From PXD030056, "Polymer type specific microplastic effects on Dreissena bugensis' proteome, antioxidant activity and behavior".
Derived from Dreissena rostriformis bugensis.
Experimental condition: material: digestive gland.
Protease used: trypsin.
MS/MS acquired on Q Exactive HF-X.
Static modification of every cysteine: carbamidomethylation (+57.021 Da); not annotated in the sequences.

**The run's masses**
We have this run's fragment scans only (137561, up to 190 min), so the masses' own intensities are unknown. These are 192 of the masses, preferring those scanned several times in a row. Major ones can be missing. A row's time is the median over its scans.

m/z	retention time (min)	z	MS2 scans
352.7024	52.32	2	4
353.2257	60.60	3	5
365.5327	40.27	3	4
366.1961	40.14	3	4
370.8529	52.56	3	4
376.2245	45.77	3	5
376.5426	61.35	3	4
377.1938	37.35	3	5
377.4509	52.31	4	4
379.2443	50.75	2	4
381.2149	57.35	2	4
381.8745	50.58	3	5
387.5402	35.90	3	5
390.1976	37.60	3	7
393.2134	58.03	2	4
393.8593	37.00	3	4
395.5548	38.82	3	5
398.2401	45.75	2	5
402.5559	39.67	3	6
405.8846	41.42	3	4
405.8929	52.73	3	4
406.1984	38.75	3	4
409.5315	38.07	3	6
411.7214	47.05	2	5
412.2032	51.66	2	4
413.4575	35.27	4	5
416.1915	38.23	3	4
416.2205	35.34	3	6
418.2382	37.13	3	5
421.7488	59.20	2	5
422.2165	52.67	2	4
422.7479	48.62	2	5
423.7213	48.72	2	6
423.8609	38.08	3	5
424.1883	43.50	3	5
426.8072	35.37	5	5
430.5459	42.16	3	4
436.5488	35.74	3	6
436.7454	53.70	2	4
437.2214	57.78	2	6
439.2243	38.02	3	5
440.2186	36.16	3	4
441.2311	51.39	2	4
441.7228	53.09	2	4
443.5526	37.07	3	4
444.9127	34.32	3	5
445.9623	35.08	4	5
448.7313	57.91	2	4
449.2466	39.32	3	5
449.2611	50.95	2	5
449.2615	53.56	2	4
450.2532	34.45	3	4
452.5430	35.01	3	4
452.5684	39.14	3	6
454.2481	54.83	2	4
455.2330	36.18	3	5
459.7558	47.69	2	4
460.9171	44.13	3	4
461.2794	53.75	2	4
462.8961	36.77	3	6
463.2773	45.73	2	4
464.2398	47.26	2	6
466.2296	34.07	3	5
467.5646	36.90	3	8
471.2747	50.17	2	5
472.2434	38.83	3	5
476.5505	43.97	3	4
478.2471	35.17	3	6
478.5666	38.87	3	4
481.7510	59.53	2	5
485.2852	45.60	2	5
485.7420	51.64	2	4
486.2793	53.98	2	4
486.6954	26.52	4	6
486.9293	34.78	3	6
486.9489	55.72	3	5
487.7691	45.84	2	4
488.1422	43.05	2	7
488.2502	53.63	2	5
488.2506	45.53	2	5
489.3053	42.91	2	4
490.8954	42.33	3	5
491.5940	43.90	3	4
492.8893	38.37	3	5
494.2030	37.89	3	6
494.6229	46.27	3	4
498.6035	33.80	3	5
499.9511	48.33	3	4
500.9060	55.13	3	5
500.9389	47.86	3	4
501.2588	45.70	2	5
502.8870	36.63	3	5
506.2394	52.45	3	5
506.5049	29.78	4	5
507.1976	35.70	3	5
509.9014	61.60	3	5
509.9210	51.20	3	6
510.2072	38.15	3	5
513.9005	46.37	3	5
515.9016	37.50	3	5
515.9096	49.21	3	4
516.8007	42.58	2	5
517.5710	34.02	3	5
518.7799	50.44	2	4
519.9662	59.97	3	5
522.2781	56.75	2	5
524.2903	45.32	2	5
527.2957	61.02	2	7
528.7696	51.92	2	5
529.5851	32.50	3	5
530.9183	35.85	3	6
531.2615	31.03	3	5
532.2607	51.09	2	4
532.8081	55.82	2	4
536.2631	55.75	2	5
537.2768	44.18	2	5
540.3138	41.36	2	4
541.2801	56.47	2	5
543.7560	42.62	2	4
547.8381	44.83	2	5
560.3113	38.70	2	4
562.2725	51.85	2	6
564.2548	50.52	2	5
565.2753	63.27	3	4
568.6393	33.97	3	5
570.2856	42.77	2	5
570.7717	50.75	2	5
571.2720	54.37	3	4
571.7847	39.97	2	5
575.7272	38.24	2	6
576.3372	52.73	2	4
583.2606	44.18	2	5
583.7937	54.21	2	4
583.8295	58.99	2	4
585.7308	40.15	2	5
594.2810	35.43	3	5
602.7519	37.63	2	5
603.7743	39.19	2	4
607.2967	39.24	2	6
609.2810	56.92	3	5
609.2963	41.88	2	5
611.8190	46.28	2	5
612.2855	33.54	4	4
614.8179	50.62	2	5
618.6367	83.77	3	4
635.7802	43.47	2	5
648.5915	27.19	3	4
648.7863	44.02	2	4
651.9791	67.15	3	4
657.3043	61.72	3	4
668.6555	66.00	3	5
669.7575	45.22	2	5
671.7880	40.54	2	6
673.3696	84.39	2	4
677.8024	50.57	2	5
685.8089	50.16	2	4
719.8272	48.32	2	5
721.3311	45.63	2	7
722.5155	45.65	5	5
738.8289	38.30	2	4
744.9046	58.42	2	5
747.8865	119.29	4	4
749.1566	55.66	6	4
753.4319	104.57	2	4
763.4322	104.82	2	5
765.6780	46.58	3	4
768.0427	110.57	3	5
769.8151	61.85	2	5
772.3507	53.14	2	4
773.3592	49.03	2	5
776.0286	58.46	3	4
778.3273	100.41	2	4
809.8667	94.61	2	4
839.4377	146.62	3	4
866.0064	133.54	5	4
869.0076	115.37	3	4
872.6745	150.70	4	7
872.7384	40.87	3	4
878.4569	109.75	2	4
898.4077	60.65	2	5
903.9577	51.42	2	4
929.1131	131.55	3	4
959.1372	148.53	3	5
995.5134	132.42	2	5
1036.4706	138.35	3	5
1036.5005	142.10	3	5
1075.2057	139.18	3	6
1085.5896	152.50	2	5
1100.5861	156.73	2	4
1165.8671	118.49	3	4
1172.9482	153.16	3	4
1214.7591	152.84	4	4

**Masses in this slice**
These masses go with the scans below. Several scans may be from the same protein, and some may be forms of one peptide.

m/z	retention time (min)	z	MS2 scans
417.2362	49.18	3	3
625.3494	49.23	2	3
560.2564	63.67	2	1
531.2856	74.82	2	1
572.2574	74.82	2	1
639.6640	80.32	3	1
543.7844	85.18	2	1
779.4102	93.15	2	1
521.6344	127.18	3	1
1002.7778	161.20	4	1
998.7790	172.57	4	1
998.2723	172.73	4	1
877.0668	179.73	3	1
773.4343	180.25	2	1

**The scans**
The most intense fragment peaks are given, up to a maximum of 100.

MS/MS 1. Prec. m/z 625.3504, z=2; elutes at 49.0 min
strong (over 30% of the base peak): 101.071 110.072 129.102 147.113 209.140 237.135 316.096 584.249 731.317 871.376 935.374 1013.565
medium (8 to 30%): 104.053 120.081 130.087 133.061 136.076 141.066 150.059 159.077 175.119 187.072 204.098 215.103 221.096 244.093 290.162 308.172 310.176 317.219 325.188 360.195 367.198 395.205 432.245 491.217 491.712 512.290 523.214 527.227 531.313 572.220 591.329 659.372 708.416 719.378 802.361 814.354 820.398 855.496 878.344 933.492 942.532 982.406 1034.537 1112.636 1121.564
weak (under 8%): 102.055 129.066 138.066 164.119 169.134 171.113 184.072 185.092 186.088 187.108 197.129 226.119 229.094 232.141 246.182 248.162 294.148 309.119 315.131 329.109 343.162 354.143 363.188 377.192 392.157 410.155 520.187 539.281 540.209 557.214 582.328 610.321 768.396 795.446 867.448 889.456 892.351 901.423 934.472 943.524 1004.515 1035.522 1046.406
Proposed peptides: {"HVASPVQVDAVK": 0.99}
Source protein: Delta-1-pyrroline-5-carboxylate synthase (DPMN_165138, A0A9D4EWJ9, Dreissena polymorpha)
Ion assignments:
147.113	y1
246.182	y2
317.219	y3
432.245	y4
531.313	y5
659.372	y6
855.496	y8
942.532	y9
1013.565	y10
1112.636	y11
237.135	b2
308.172	b3
395.205	b4
591.329	b6
719.378	b7
360.195	b7 2+
933.492	b9
1004.515	b10
129.102	y1-H2O
130.087	y1-NH3
290.162	b3-H2O
377.192	b4-H2O
209.140	a2
325.188	PVQ internal
343.162	QVD internal
539.281	PVQVD internal
610.321	PVQVDA internal
101.071	Q immonium
110.072	H immonium

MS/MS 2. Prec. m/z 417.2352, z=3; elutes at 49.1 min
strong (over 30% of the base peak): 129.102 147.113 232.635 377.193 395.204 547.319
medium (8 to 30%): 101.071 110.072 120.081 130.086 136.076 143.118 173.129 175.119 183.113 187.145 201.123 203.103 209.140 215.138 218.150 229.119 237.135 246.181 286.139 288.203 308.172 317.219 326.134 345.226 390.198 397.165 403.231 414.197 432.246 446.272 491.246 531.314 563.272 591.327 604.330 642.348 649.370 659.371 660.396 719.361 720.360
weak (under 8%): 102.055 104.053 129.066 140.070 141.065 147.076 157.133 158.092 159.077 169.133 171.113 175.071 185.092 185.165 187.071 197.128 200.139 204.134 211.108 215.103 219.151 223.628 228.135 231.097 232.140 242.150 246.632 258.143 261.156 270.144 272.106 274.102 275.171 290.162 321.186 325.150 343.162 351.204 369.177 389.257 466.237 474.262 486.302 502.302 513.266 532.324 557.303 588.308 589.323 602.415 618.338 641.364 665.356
Same neutral mass as scan 1, in a different charge state and at about the same time. Shared peaks include scan 1's b4, b6, y1, y2, y3, y4, y5 and y6.
Proposed peptides: {"HVASPVQVDAVK": 0.99}
Source protein: Delta-1-pyrroline-5-carboxylate synthase (DPMN_165138, A0A9D4EWJ9, Dreissena polymorpha)
Ion assignments:
147.113	y1
246.181	y2
317.219	y3
432.246	y4
531.314	y5
659.371	y6
237.135	b2
308.172	b3
395.204	b4
246.632	b5 2+
591.327	b6
129.102	y1-H2O
130.086	y1-NH3
641.364	y6-H2O
642.348	y6-NH3
321.186	y6-H2O 2+
290.162	b3-H2O
377.193	b4-H2O
209.140	a2
258.143	VAS internal
286.139	VDA internal
343.162	QVD internal
414.197	QVDA internal
101.071	Q immonium
110.072	H immonium

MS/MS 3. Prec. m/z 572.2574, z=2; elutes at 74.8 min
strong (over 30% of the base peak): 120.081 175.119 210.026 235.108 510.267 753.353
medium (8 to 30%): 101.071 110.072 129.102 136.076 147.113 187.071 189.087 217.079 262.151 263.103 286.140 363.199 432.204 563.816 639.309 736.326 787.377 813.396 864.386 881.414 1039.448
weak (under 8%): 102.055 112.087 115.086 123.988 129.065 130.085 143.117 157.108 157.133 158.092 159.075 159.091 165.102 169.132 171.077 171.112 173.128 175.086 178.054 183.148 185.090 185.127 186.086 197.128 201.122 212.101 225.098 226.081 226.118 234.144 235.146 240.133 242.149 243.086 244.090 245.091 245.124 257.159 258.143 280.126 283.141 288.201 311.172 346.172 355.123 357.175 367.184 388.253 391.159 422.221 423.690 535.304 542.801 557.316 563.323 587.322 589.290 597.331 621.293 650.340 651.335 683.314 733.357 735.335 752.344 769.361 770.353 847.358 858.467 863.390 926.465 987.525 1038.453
Proposed peptides: {"DFQNEFTSR": 0.99}
Source protein: Delta-1-pyrroline-5-carboxylate synthase (DPMN_165138, A0A9D4EWJ9, Dreissena polymorpha)
Ion assignments:
175.119	y1
262.151	y2
363.199	y3
510.267	y4
639.309	y5
753.353	y6
881.414	y7
263.103	b2
391.159	b3
157.108	y1-H2O
158.092	y1-NH3
245.124	y2-NH3
346.172	y3-NH3
621.293	y5-H2O
735.335	y6-H2O
736.326	y6-NH3
864.386	y7-NH3
432.204	y7-H2O 2+
245.091	b2-H2O
235.108	a2
171.077	TS-H2O internal
189.087	TS internal
101.071	Q immonium
102.055	E immonium
112.087	R-NH3 immonium
120.081	F immonium

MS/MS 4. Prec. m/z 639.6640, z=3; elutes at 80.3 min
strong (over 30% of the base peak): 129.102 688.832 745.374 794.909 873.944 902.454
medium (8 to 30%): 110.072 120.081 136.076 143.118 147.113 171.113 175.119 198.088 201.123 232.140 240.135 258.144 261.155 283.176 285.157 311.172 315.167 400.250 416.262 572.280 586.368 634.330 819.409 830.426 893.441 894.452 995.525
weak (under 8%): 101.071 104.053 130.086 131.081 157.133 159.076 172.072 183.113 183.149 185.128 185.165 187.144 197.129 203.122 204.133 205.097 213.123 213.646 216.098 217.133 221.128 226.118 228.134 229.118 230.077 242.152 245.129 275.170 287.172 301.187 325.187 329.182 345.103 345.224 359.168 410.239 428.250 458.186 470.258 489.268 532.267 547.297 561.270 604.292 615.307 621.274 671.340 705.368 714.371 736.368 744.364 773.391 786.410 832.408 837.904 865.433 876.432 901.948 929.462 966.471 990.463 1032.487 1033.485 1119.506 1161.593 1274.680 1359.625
Proposed peptides: {"LGSAVITREDECGLALGR": 0.99}
Source protein: Delta-1-pyrroline-5-carboxylate synthase (DPMN_165138, A0A9D4EWJ9, Dreissena polymorpha)
Ion assignments:
175.119	y1
232.140	y2
345.224	y3
416.262	y4
586.368	y6
990.463	y9
1119.506	y10
688.832	y12 2+
745.374	y13 2+
794.909	y14 2+
830.426	y15 2+
873.944	y16 2+
902.454	y17 2+
171.113	b2
258.144	b3
329.182	b4
428.250	b5
1359.625	y12-NH3
736.368	y13-H2O 2+
865.433	y16-NH3 2+
893.441	y17-H2O 2+
240.135	b3-H2O
311.172	b4-H2O
410.239	b5-H2O
143.118	a2
301.187	a4
131.081	SA-CO internal
157.133	LA-CO internal
159.076	SA internal
185.128	LA internal
198.088	GSA-H2O internal
216.098	GSA internal
242.152	GLA internal
315.167	GSAV internal

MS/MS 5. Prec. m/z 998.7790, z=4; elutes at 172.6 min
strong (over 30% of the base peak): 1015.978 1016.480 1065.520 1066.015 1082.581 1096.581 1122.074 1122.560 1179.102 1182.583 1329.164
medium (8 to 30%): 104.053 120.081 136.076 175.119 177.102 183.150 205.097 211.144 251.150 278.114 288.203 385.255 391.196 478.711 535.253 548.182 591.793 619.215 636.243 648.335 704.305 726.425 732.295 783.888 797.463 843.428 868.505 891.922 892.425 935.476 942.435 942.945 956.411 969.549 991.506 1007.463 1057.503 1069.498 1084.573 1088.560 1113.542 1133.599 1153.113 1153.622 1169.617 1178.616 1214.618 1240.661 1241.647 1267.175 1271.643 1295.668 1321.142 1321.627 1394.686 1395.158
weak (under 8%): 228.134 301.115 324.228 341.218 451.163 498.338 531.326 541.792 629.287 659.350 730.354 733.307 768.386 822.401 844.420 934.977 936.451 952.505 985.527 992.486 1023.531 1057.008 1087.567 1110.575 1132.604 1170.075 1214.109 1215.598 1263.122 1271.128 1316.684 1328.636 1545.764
Proposed peptides: {"HLTETMNELLIYNIIPIINTNDAIASPPELDKDLR at M+2": 0.85}
Source protein: Delta-1-pyrroline-5-carboxylate synthase (DPMN_165138, A0A9D4EWJ9, Dreissena polymorpha)
Ion assignments:
175.119	y1
288.203	y2
531.326	y4
985.527	y8
1082.581	y9
541.792	y9 2+
1169.617	y10
1240.661	y11
934.977	y17 2+
991.506	y18 2+
1096.581	y20 2+
1153.113	y21 2+
251.150	b2
956.411	b8
478.711	b8 2+
1069.498	b9
535.253	b9 2+
1182.583	b10
591.793	b10 2+
1295.668	b11
648.335	b11 2+
843.428	b14 2+
1087.567	y20-H2O 2+
301.115	NDA internal
324.228	IIP internal
341.218	NII internal
391.196	IYN internal
104.053	M immonium
136.076	Y immonium
935.476	y17 2+ iso1
1153.622	y21 2+ iso1

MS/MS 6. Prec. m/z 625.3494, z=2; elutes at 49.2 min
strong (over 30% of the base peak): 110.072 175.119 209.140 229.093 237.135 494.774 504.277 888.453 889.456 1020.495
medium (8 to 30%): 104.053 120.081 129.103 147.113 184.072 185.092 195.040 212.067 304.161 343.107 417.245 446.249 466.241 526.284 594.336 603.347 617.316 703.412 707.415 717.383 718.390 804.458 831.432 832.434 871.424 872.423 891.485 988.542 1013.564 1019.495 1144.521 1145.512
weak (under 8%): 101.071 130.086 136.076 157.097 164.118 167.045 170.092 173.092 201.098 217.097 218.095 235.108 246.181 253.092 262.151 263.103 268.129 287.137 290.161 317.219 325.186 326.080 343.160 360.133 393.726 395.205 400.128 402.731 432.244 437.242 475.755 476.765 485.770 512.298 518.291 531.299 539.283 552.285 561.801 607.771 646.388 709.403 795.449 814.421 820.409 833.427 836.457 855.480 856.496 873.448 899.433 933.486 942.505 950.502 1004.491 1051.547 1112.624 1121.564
The same neutral mass as scan 2, at another charge and at about the same time. The peaks in common include scan 2's b2, b4, y1, y2, y3 and y4.
Proposed peptides: {"HVASPVQVDAVK": 0.99}
Source protein: Delta-1-pyrroline-5-carboxylate synthase (DPMN_165138, A0A9D4EWJ9, Dreissena polymorpha)
Ion assignments:
147.113	y1
246.181	y2
317.219	y3
432.244	y4
855.480	y8
1013.564	y10
1112.624	y11
237.135	b2
395.205	b4
933.486	b9
552.285	b11 2+
129.103	y1-H2O
130.086	y1-NH3
290.161	b3-H2O
209.140	a2
101.071	Q immonium
110.072	H immonium

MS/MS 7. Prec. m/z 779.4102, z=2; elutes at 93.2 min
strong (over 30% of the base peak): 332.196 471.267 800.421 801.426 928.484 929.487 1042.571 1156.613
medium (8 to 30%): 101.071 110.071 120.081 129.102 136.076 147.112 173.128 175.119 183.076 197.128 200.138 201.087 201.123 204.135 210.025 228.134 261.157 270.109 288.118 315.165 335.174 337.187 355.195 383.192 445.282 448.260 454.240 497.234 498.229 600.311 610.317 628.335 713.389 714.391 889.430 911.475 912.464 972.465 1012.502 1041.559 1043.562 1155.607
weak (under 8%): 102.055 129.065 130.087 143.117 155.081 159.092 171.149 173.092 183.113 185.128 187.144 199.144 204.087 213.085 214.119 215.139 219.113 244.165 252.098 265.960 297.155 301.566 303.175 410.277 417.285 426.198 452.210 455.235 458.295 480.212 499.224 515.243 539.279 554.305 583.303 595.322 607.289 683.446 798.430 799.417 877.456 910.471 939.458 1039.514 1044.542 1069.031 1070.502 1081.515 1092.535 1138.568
Proposed peptides: {"EASLNLQSLEPAQR at M+2": 0.99}
Source protein: Delta-1-pyrroline-5-carboxylate synthase (DPMN_165138, A0A9D4EWJ9, Dreissena polymorpha)
Ion assignments:
175.119	y1
303.175	y2
471.267	y4
600.311	y5
713.389	y6
800.421	y7
928.484	y8
1041.559	y9
1155.607	y10
201.087	b2
288.118	b3
515.243	b5
628.335	b6
454.240	y4-NH3
910.471	y8-H2O
911.475	y8-NH3
1138.568	y10-NH3
183.076	b2-H2O
270.109	b3-H2O
383.192	b4-H2O
497.234	b5-H2O
498.229	b5-NH3
610.317	b6-H2O
102.055	a1
173.092	a2
297.155	PAQ internal
315.165	SLN internal
426.198	EPAQ internal
101.071	Q immonium
714.391	y6 iso1
801.426	y7 iso1
929.487	y8 iso1
1042.571	y9 iso1
1156.613	y10 iso1

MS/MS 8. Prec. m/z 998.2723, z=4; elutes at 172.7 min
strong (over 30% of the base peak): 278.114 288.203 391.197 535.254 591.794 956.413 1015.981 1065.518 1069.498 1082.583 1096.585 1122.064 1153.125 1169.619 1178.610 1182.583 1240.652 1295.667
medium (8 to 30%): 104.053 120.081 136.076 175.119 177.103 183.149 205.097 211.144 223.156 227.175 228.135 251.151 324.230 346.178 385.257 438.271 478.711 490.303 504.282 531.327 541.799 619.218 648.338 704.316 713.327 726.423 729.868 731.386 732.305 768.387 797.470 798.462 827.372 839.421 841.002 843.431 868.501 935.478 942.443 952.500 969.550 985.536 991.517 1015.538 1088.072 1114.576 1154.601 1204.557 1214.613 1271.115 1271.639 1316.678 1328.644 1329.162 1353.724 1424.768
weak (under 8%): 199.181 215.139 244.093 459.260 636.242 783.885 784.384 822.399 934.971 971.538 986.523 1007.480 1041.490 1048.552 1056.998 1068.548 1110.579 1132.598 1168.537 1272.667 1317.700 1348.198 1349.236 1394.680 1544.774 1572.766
Proposed peptides: {"HLTETMNELLIYNIIPIINTNDAIASPPELDKDLR": 0.99}
Source protein: Delta-1-pyrroline-5-carboxylate synthase (DPMN_165138, A0A9D4EWJ9, Dreissena polymorpha)
Ion assignments:
175.119	y1
288.203	y2
531.327	y4
985.536	y8
1082.583	y9
541.799	y9 2+
1169.619	y10
1240.652	y11
1353.724	y12
1424.768	y13
934.971	y17 2+
991.517	y18 2+
1096.585	y20 2+
731.386	y20 3+
1153.125	y21 2+
251.151	b2
713.327	b6
827.372	b7
956.413	b8
478.711	b8 2+
1069.498	b9
535.254	b9 2+
1182.583	b10
591.794	b10 2+
1295.667	b11
648.338	b11 2+
729.868	b12 2+
1572.766	b13
843.431	b14 2+
1272.667	b34 3+
1088.072	y20-NH3 2+
223.156	a2
1544.774	a13
183.149	IP-CO internal
199.181	LL-CO internal
211.144	IP internal
215.139	LT internal
227.175	LL internal
228.135	NI internal
244.093	NE internal
278.114	YN internal
324.230	IIP internal
391.197	IYN internal
438.271	NIIP internal
504.282	LIYN internal
104.053	M immonium
136.076	Y immonium
935.478	y17 2+ iso1

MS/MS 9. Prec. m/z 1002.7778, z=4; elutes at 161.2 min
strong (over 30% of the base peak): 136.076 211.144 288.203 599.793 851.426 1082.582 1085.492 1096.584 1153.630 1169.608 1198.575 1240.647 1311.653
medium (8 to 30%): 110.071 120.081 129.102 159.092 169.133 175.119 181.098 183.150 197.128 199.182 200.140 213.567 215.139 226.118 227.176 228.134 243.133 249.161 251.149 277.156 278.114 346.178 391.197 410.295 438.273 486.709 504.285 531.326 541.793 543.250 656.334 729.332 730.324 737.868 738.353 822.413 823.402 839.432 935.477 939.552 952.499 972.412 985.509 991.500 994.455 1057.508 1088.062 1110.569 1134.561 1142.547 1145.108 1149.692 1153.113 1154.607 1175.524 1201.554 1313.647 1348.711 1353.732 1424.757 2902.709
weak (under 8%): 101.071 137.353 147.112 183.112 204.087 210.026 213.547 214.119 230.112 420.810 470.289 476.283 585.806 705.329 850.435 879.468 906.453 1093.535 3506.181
Proposed peptides: {"HLTETM[Oxidation]NELLIYNIIPIINTNDAIASPPELDKDLR at M+2": 0.95}
Source protein: Delta-1-pyrroline-5-carboxylate synthase (DPMN_165138, A0A9D4EWJ9, Dreissena polymorpha)
Ion assignments:
175.119	y1
288.203	y2
531.326	y4
1082.582	y9
541.793	y9 2+
1169.608	y10
1240.647	y11
1353.732	y12
1424.757	y13
991.500	y18 2+
1096.584	y20 2+
1153.113	y21 2+
251.149	b2
729.332	b6
972.412	b8
486.709	b8 2+
1085.492	b9
543.250	b9 2+
1198.575	b10
599.793	b10 2+
1311.653	b11
656.334	b11 2+
737.868	b12 2+
851.426	b14 2+
1088.062	y20-NH3 2+
183.150	IP-CO internal
197.128	LT-H2O internal
199.182	LL-CO internal
200.140	NI-CO internal
211.144	IP internal
215.139	LT internal
227.176	LL internal
228.134	NI internal
243.133	EL internal
249.161	IY-CO internal
277.156	IY internal
278.114	YN internal
391.197	IYN internal
438.273	NIIP internal
504.285	LIYN internal
110.071	H immonium
136.076	Y immonium

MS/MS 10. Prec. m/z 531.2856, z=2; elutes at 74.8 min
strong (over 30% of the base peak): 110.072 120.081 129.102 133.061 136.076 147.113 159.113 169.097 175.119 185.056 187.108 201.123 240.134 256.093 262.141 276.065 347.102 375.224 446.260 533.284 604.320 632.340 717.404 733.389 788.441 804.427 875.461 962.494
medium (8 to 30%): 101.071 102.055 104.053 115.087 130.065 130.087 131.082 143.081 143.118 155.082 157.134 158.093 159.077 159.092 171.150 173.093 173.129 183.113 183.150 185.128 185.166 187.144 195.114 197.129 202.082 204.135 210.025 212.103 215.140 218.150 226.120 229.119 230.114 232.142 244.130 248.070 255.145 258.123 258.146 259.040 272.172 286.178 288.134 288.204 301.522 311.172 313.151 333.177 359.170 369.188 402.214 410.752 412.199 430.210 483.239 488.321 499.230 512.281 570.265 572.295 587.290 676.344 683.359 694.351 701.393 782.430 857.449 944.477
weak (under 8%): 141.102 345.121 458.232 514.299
Proposed peptides: {"VSAATWALDK": 0.99}
Source protein: Delta-1-pyrroline-5-carboxylate synthase (DPMN_165138, A0A9D4EWJ9, Dreissena polymorpha)
Ion assignments:
147.113	y1
262.141	y2
375.224	y3
446.260	y4
632.340	y5
733.389	y6
804.427	y7
875.461	y8
962.494	y9
187.108	b2
258.146	b3
129.102	y1-H2O
130.087	y1-NH3
244.130	y2-H2O
857.449	y8-H2O
944.477	y9-H2O
169.097	b2-H2O
240.134	b3-H2O
311.172	b4-H2O
159.113	a2
212.103	SAA-H2O internal
230.114	SAA internal
359.170	ATW internal
430.210	AATW internal
159.092	W immonium

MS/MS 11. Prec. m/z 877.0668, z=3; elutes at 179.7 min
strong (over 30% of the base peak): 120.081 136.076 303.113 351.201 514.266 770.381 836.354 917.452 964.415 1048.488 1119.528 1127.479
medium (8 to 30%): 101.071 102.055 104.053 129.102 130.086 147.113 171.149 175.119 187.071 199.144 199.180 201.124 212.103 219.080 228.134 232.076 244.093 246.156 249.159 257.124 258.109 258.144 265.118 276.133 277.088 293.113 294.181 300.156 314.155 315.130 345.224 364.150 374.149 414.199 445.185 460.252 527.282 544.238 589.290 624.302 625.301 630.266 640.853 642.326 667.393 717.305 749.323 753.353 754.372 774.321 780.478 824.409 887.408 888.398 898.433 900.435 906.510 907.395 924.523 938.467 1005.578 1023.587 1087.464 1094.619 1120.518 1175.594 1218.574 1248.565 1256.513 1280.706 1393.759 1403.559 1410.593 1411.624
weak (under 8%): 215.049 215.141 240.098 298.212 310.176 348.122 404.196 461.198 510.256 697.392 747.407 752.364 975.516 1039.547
Proposed peptides: {"ACAAAGQSGLMSLYEAMFQQYGFK": 0.99}
Source protein: Delta-1-pyrroline-5-carboxylate synthase (DPMN_165138, A0A9D4EWJ9, Dreissena polymorpha)
Ion assignments:
147.113	y1
294.181	y2
351.201	y3
514.266	y4
642.326	y5
770.381	y6
917.452	y7
1048.488	y8
1119.528	y9
1248.565	y10
1411.624	y11
232.076	b2
303.113	b3
374.149	b4
445.185	b5
630.266	b7
717.305	b8
774.321	b9
887.408	b10
1218.574	b13
129.102	y1-H2O
130.086	y1-NH3
625.301	y5-NH3
753.353	y6-NH3
900.435	y7-NH3
1087.464	b12-H2O
201.124	SL internal
219.080	MS internal
257.124	QQ internal
258.144	SGL internal
265.118	YE-CO internal
276.133	FQ internal
293.113	YE internal
364.150	YEA internal
404.196	FQQ internal
101.071	Q immonium
102.055	E immonium
104.053	M immonium
120.081	F immonium
136.076	Y immonium
Probable second peptide in the scan: ILGVHFIGSVAGELINEAVLAM[Oxidation]EYGASCEDVAR (4+), giving y1 175.119, y2 246.156, y3 345.224, y4 460.252, y5 589.290, b6 667.393, y6 749.323, b7 780.478, y7 836.354, y8 907.395, y9 964.415, y10 1127.479, y11 1256.513, b13 1280.706, y12 1403.559

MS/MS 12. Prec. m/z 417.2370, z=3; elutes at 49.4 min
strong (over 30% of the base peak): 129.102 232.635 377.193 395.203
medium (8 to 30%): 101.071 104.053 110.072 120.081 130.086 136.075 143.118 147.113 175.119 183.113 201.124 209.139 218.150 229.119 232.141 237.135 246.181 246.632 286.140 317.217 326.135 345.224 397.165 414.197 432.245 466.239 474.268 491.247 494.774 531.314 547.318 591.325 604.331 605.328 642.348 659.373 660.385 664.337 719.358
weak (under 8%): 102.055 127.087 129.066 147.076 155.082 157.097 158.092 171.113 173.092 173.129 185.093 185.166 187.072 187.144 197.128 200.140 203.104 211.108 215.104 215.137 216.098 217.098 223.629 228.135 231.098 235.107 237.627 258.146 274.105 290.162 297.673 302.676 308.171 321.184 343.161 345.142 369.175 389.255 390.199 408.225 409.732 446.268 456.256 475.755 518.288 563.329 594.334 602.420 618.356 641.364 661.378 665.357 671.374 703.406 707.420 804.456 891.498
The same neutral mass as scan 1, in a different charge state and at about the same time. Recurring here: that scan's b4, b6, y1, y2, y3, y4, y5 and y6.
Proposed peptides: {"HVASPVQVDAVK": 0.90}
Source protein: Delta-1-pyrroline-5-carboxylate synthase (DPMN_165138, A0A9D4EWJ9, Dreissena polymorpha)
Ion assignments:
147.113	y1
246.181	y2
317.217	y3
432.245	y4
531.314	y5
659.373	y6
237.135	b2
308.171	b3
395.203	b4
246.632	b5 2+
591.325	b6
409.732	b8 2+
129.102	y1-H2O
130.086	y1-NH3
641.364	y6-H2O
642.348	y6-NH3
321.184	y6-H2O 2+
290.162	b3-H2O
377.193	b4-H2O
237.627	b5-H2O 2+
209.139	a2
563.329	a6
258.146	VAS internal
286.140	VDA internal
343.161	QVD internal
414.197	QVDA internal
101.071	Q immonium
110.072	H immonium

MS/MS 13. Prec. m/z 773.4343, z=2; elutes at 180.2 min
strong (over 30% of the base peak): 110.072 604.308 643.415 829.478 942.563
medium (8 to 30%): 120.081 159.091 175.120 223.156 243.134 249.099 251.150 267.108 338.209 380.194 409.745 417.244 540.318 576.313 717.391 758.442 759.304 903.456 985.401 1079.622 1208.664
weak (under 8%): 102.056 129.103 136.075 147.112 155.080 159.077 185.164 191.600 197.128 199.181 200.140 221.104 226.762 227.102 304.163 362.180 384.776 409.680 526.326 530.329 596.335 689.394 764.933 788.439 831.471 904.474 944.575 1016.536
Proposed peptides: {"[Gln->pyro-Glu]-QIIEHIADLLIER": 0.99}
Source protein: Delta-1-pyrroline-5-carboxylate synthase (DPMN_165138, A0A9D4EWJ9, Dreissena polymorpha)
Ion assignments:
175.120	y1
304.163	y2
417.244	y3
530.329	y4
643.415	y5
758.442	y6
829.478	y7
942.563	y8
1079.622	y9
540.318	y9 2+
1208.664	y10
338.209	b3
604.308	b5
717.391	b6
788.439	b7
903.456	b8
1016.536	b9
197.128	a2
576.313	a5
689.394	a6
764.933	p-NH3 2+
223.156	HI-CO internal
243.134	IE internal
249.099	EH-H2O internal
251.150	HI internal
267.108	EH internal
362.180	IEH-H2O internal
380.194	IEH internal
102.056	E immonium
110.072	H immonium

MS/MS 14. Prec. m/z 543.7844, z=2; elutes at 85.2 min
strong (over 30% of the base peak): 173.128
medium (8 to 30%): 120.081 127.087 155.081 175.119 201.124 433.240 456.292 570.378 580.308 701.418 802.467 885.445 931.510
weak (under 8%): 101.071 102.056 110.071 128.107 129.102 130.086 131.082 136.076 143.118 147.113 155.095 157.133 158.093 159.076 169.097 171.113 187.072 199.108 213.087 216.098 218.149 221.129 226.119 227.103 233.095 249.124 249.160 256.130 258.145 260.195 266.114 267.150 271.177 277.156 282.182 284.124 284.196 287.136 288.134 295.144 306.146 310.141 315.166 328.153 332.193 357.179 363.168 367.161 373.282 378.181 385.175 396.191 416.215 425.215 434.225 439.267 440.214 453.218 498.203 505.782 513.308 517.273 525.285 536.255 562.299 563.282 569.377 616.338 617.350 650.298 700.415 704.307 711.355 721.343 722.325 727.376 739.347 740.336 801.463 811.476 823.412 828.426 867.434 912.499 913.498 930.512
Proposed peptides: {"SIGTFFTNAK at M+1": 0.99}
Source protein: Delta-1-pyrroline-5-carboxylate synthase (DPMN_165138, A0A9D4EWJ9, Dreissena polymorpha)
Ion assignments:
147.113	y1
218.149	y2
332.193	y3
433.240	y4
580.308	y5
727.376	y6
828.426	y7
885.445	y8
201.124	b2
258.145	b3
129.102	y1-H2O
130.086	y1-NH3
315.166	y3-NH3
416.215	y4-NH3
562.299	y5-H2O
563.282	y5-NH3
867.434	y8-H2O
434.225	y8-H2O 2+
173.128	a2
131.082	GT-CO internal
143.118	IG-CO internal
159.076	GT internal
171.113	IG internal
216.098	TN internal
221.129	TF-CO internal
249.124	TF internal
267.150	FF-CO internal
287.136	TNA internal
288.134	GTF-H2O internal
295.144	FF internal
306.146	GTF internal
363.168	FTN internal
378.181	TFF-H2O internal
396.191	TFF internal
120.081	F immonium

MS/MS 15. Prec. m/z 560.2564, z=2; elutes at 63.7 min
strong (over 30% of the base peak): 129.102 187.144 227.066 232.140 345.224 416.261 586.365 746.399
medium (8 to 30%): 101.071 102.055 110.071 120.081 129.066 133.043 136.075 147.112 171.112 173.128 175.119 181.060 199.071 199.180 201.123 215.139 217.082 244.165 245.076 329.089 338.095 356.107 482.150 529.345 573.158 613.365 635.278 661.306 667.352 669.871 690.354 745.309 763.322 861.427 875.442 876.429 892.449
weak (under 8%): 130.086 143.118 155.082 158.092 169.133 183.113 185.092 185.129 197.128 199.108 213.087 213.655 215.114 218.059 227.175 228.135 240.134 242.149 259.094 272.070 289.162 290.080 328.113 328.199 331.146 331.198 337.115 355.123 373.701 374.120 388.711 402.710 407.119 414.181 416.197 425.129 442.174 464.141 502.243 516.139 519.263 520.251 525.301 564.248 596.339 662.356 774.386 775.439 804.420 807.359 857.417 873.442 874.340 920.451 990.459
Relative to scan 4, this peptide measures about 797.47 Da lighter. The peaks in common include that scan's y1, y2, y3, y4, y6 and y9.
Proposed peptides: {"EDECGLALGR": 0.99}
Source protein: Delta-1-pyrroline-5-carboxylate synthase (DPMN_165138, A0A9D4EWJ9, Dreissena polymorpha)
Ion assignments:
175.119	y1
232.140	y2
345.224	y3
416.261	y4
529.345	y5
586.365	y6
746.399	y7
373.701	y7 2+
875.442	y8
990.459	y9
245.076	b2
374.120	b3
158.092	y1-NH3
215.114	y2-NH3
328.199	y3-NH3
227.066	b2-H2O
356.107	b3-H2O
516.139	b4-H2O
573.158	b5-H2O
102.055	a1
217.082	a2
143.118	GL-CO internal
171.112	GL internal
185.129	LA internal
218.059	CG internal
242.149	GLA internal
272.070	EC-H2O internal
290.080	EC internal
331.146	CGL internal
133.043	C(cam) immonium

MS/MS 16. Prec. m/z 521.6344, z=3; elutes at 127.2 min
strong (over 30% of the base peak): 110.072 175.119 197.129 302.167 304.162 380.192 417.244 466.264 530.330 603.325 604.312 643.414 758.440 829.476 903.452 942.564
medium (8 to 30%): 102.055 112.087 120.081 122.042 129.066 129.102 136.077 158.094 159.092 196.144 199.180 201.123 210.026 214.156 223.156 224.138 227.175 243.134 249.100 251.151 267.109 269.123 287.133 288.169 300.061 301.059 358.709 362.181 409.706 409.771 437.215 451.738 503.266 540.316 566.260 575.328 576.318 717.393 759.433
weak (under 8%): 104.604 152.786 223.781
Compared with scan 13, this peptide measures about 17.03 Da heavier. Recurring here: scan 13's y2, y3, y4, y5, y6, y7, y8 and y9 2+.
Proposed peptides: {"QIIEHIADLLIER": 0.99}
Source protein: Delta-1-pyrroline-5-carboxylate synthase (DPMN_165138, A0A9D4EWJ9, Dreissena polymorpha)
Ion assignments:
175.119	y1
304.162	y2
417.244	y3
530.330	y4
643.414	y5
758.440	y6
829.476	y7
942.564	y8
540.316	y9 2+
158.094	y1-NH3
287.133	y2-NH3
224.138	b2-H2O
466.264	b4-H2O
603.325	b5-H2O
604.312	b5-NH3
302.167	b5-H2O 2+
717.393	b6-NH3
358.709	b6-H2O 2+
903.452	b8-NH3
451.738	b8-H2O 2+
214.156	a2
199.180	II-CO internal
223.156	HI-CO internal
227.175	II internal
243.134	IE internal
249.100	EH-H2O internal
251.151	HI internal
267.109	EH internal
362.181	IEH-H2O internal
380.192	IEH internal
437.215	HIAD internal
102.055	E immonium
110.072	H immonium
112.087	R-NH3 immonium

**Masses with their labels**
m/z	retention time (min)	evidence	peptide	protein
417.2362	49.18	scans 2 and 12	HVASPVQVDAVK	Delta-1-pyrroline-5-carboxylate synthase (A0A9D4EWJ9)
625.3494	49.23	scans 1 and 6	HVASPVQVDAVK	Delta-1-pyrroline-5-carboxylate synthase (A0A9D4EWJ9)
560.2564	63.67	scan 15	EDECGLALGR	Delta-1-pyrroline-5-carboxylate synthase (A0A9D4EWJ9)
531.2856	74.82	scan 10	VSAATWALDK	Delta-1-pyrroline-5-carboxylate synthase (A0A9D4EWJ9)
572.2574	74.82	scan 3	DFQNEFTSR	Delta-1-pyrroline-5-carboxylate synthase (A0A9D4EWJ9)
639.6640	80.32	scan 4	LGSAVITREDECGLALGR	Delta-1-pyrroline-5-carboxylate synthase (A0A9D4EWJ9)
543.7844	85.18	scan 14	SIGTFFTNAK at M+1	Delta-1-pyrroline-5-carboxylate synthase (A0A9D4EWJ9)
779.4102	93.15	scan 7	EASLNLQSLEPAQR at M+2	Delta-1-pyrroline-5-carboxylate synthase (A0A9D4EWJ9)
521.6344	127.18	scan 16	QIIEHIADLLIER	Delta-1-pyrroline-5-carboxylate synthase (A0A9D4EWJ9)
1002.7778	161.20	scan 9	HLTETM[Oxidation]NELLIYNIIPIINTNDAIASPPELDKDLR at M+2	Delta-1-pyrroline-5-carboxylate synthase (A0A9D4EWJ9)
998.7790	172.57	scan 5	HLTETMNELLIYNIIPIINTNDAIASPPELDKDLR at M+2	Delta-1-pyrroline-5-carboxylate synthase (A0A9D4EWJ9)
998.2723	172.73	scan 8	HLTETMNELLIYNIIPIINTNDAIASPPELDKDLR	Delta-1-pyrroline-5-carboxylate synthase (A0A9D4EWJ9)
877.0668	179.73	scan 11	ACAAAGQSGLMSLYEAMFQQYGFK	Delta-1-pyrroline-5-carboxylate synthase (A0A9D4EWJ9)
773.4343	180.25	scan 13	[Gln->pyro-Glu]-QIIEHIADLLIER	Delta-1-pyrroline-5-carboxylate synthase (A0A9D4EWJ9)

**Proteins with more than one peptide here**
- Scans 1, 2, 3, 4, 5, 6, 7, 8, 9, 10, 11, 12, 13, 14, 15 and 16: 10 peptides of Delta-1-pyrroline-5-carboxylate synthase (DPMN_165138, A0A9D4EWJ9, Dreissena polymorpha). These scans cover residues 109-126, 188-211, 221-264, 339-348, 371-392, 395-408 and 410-422 of its 810 residues.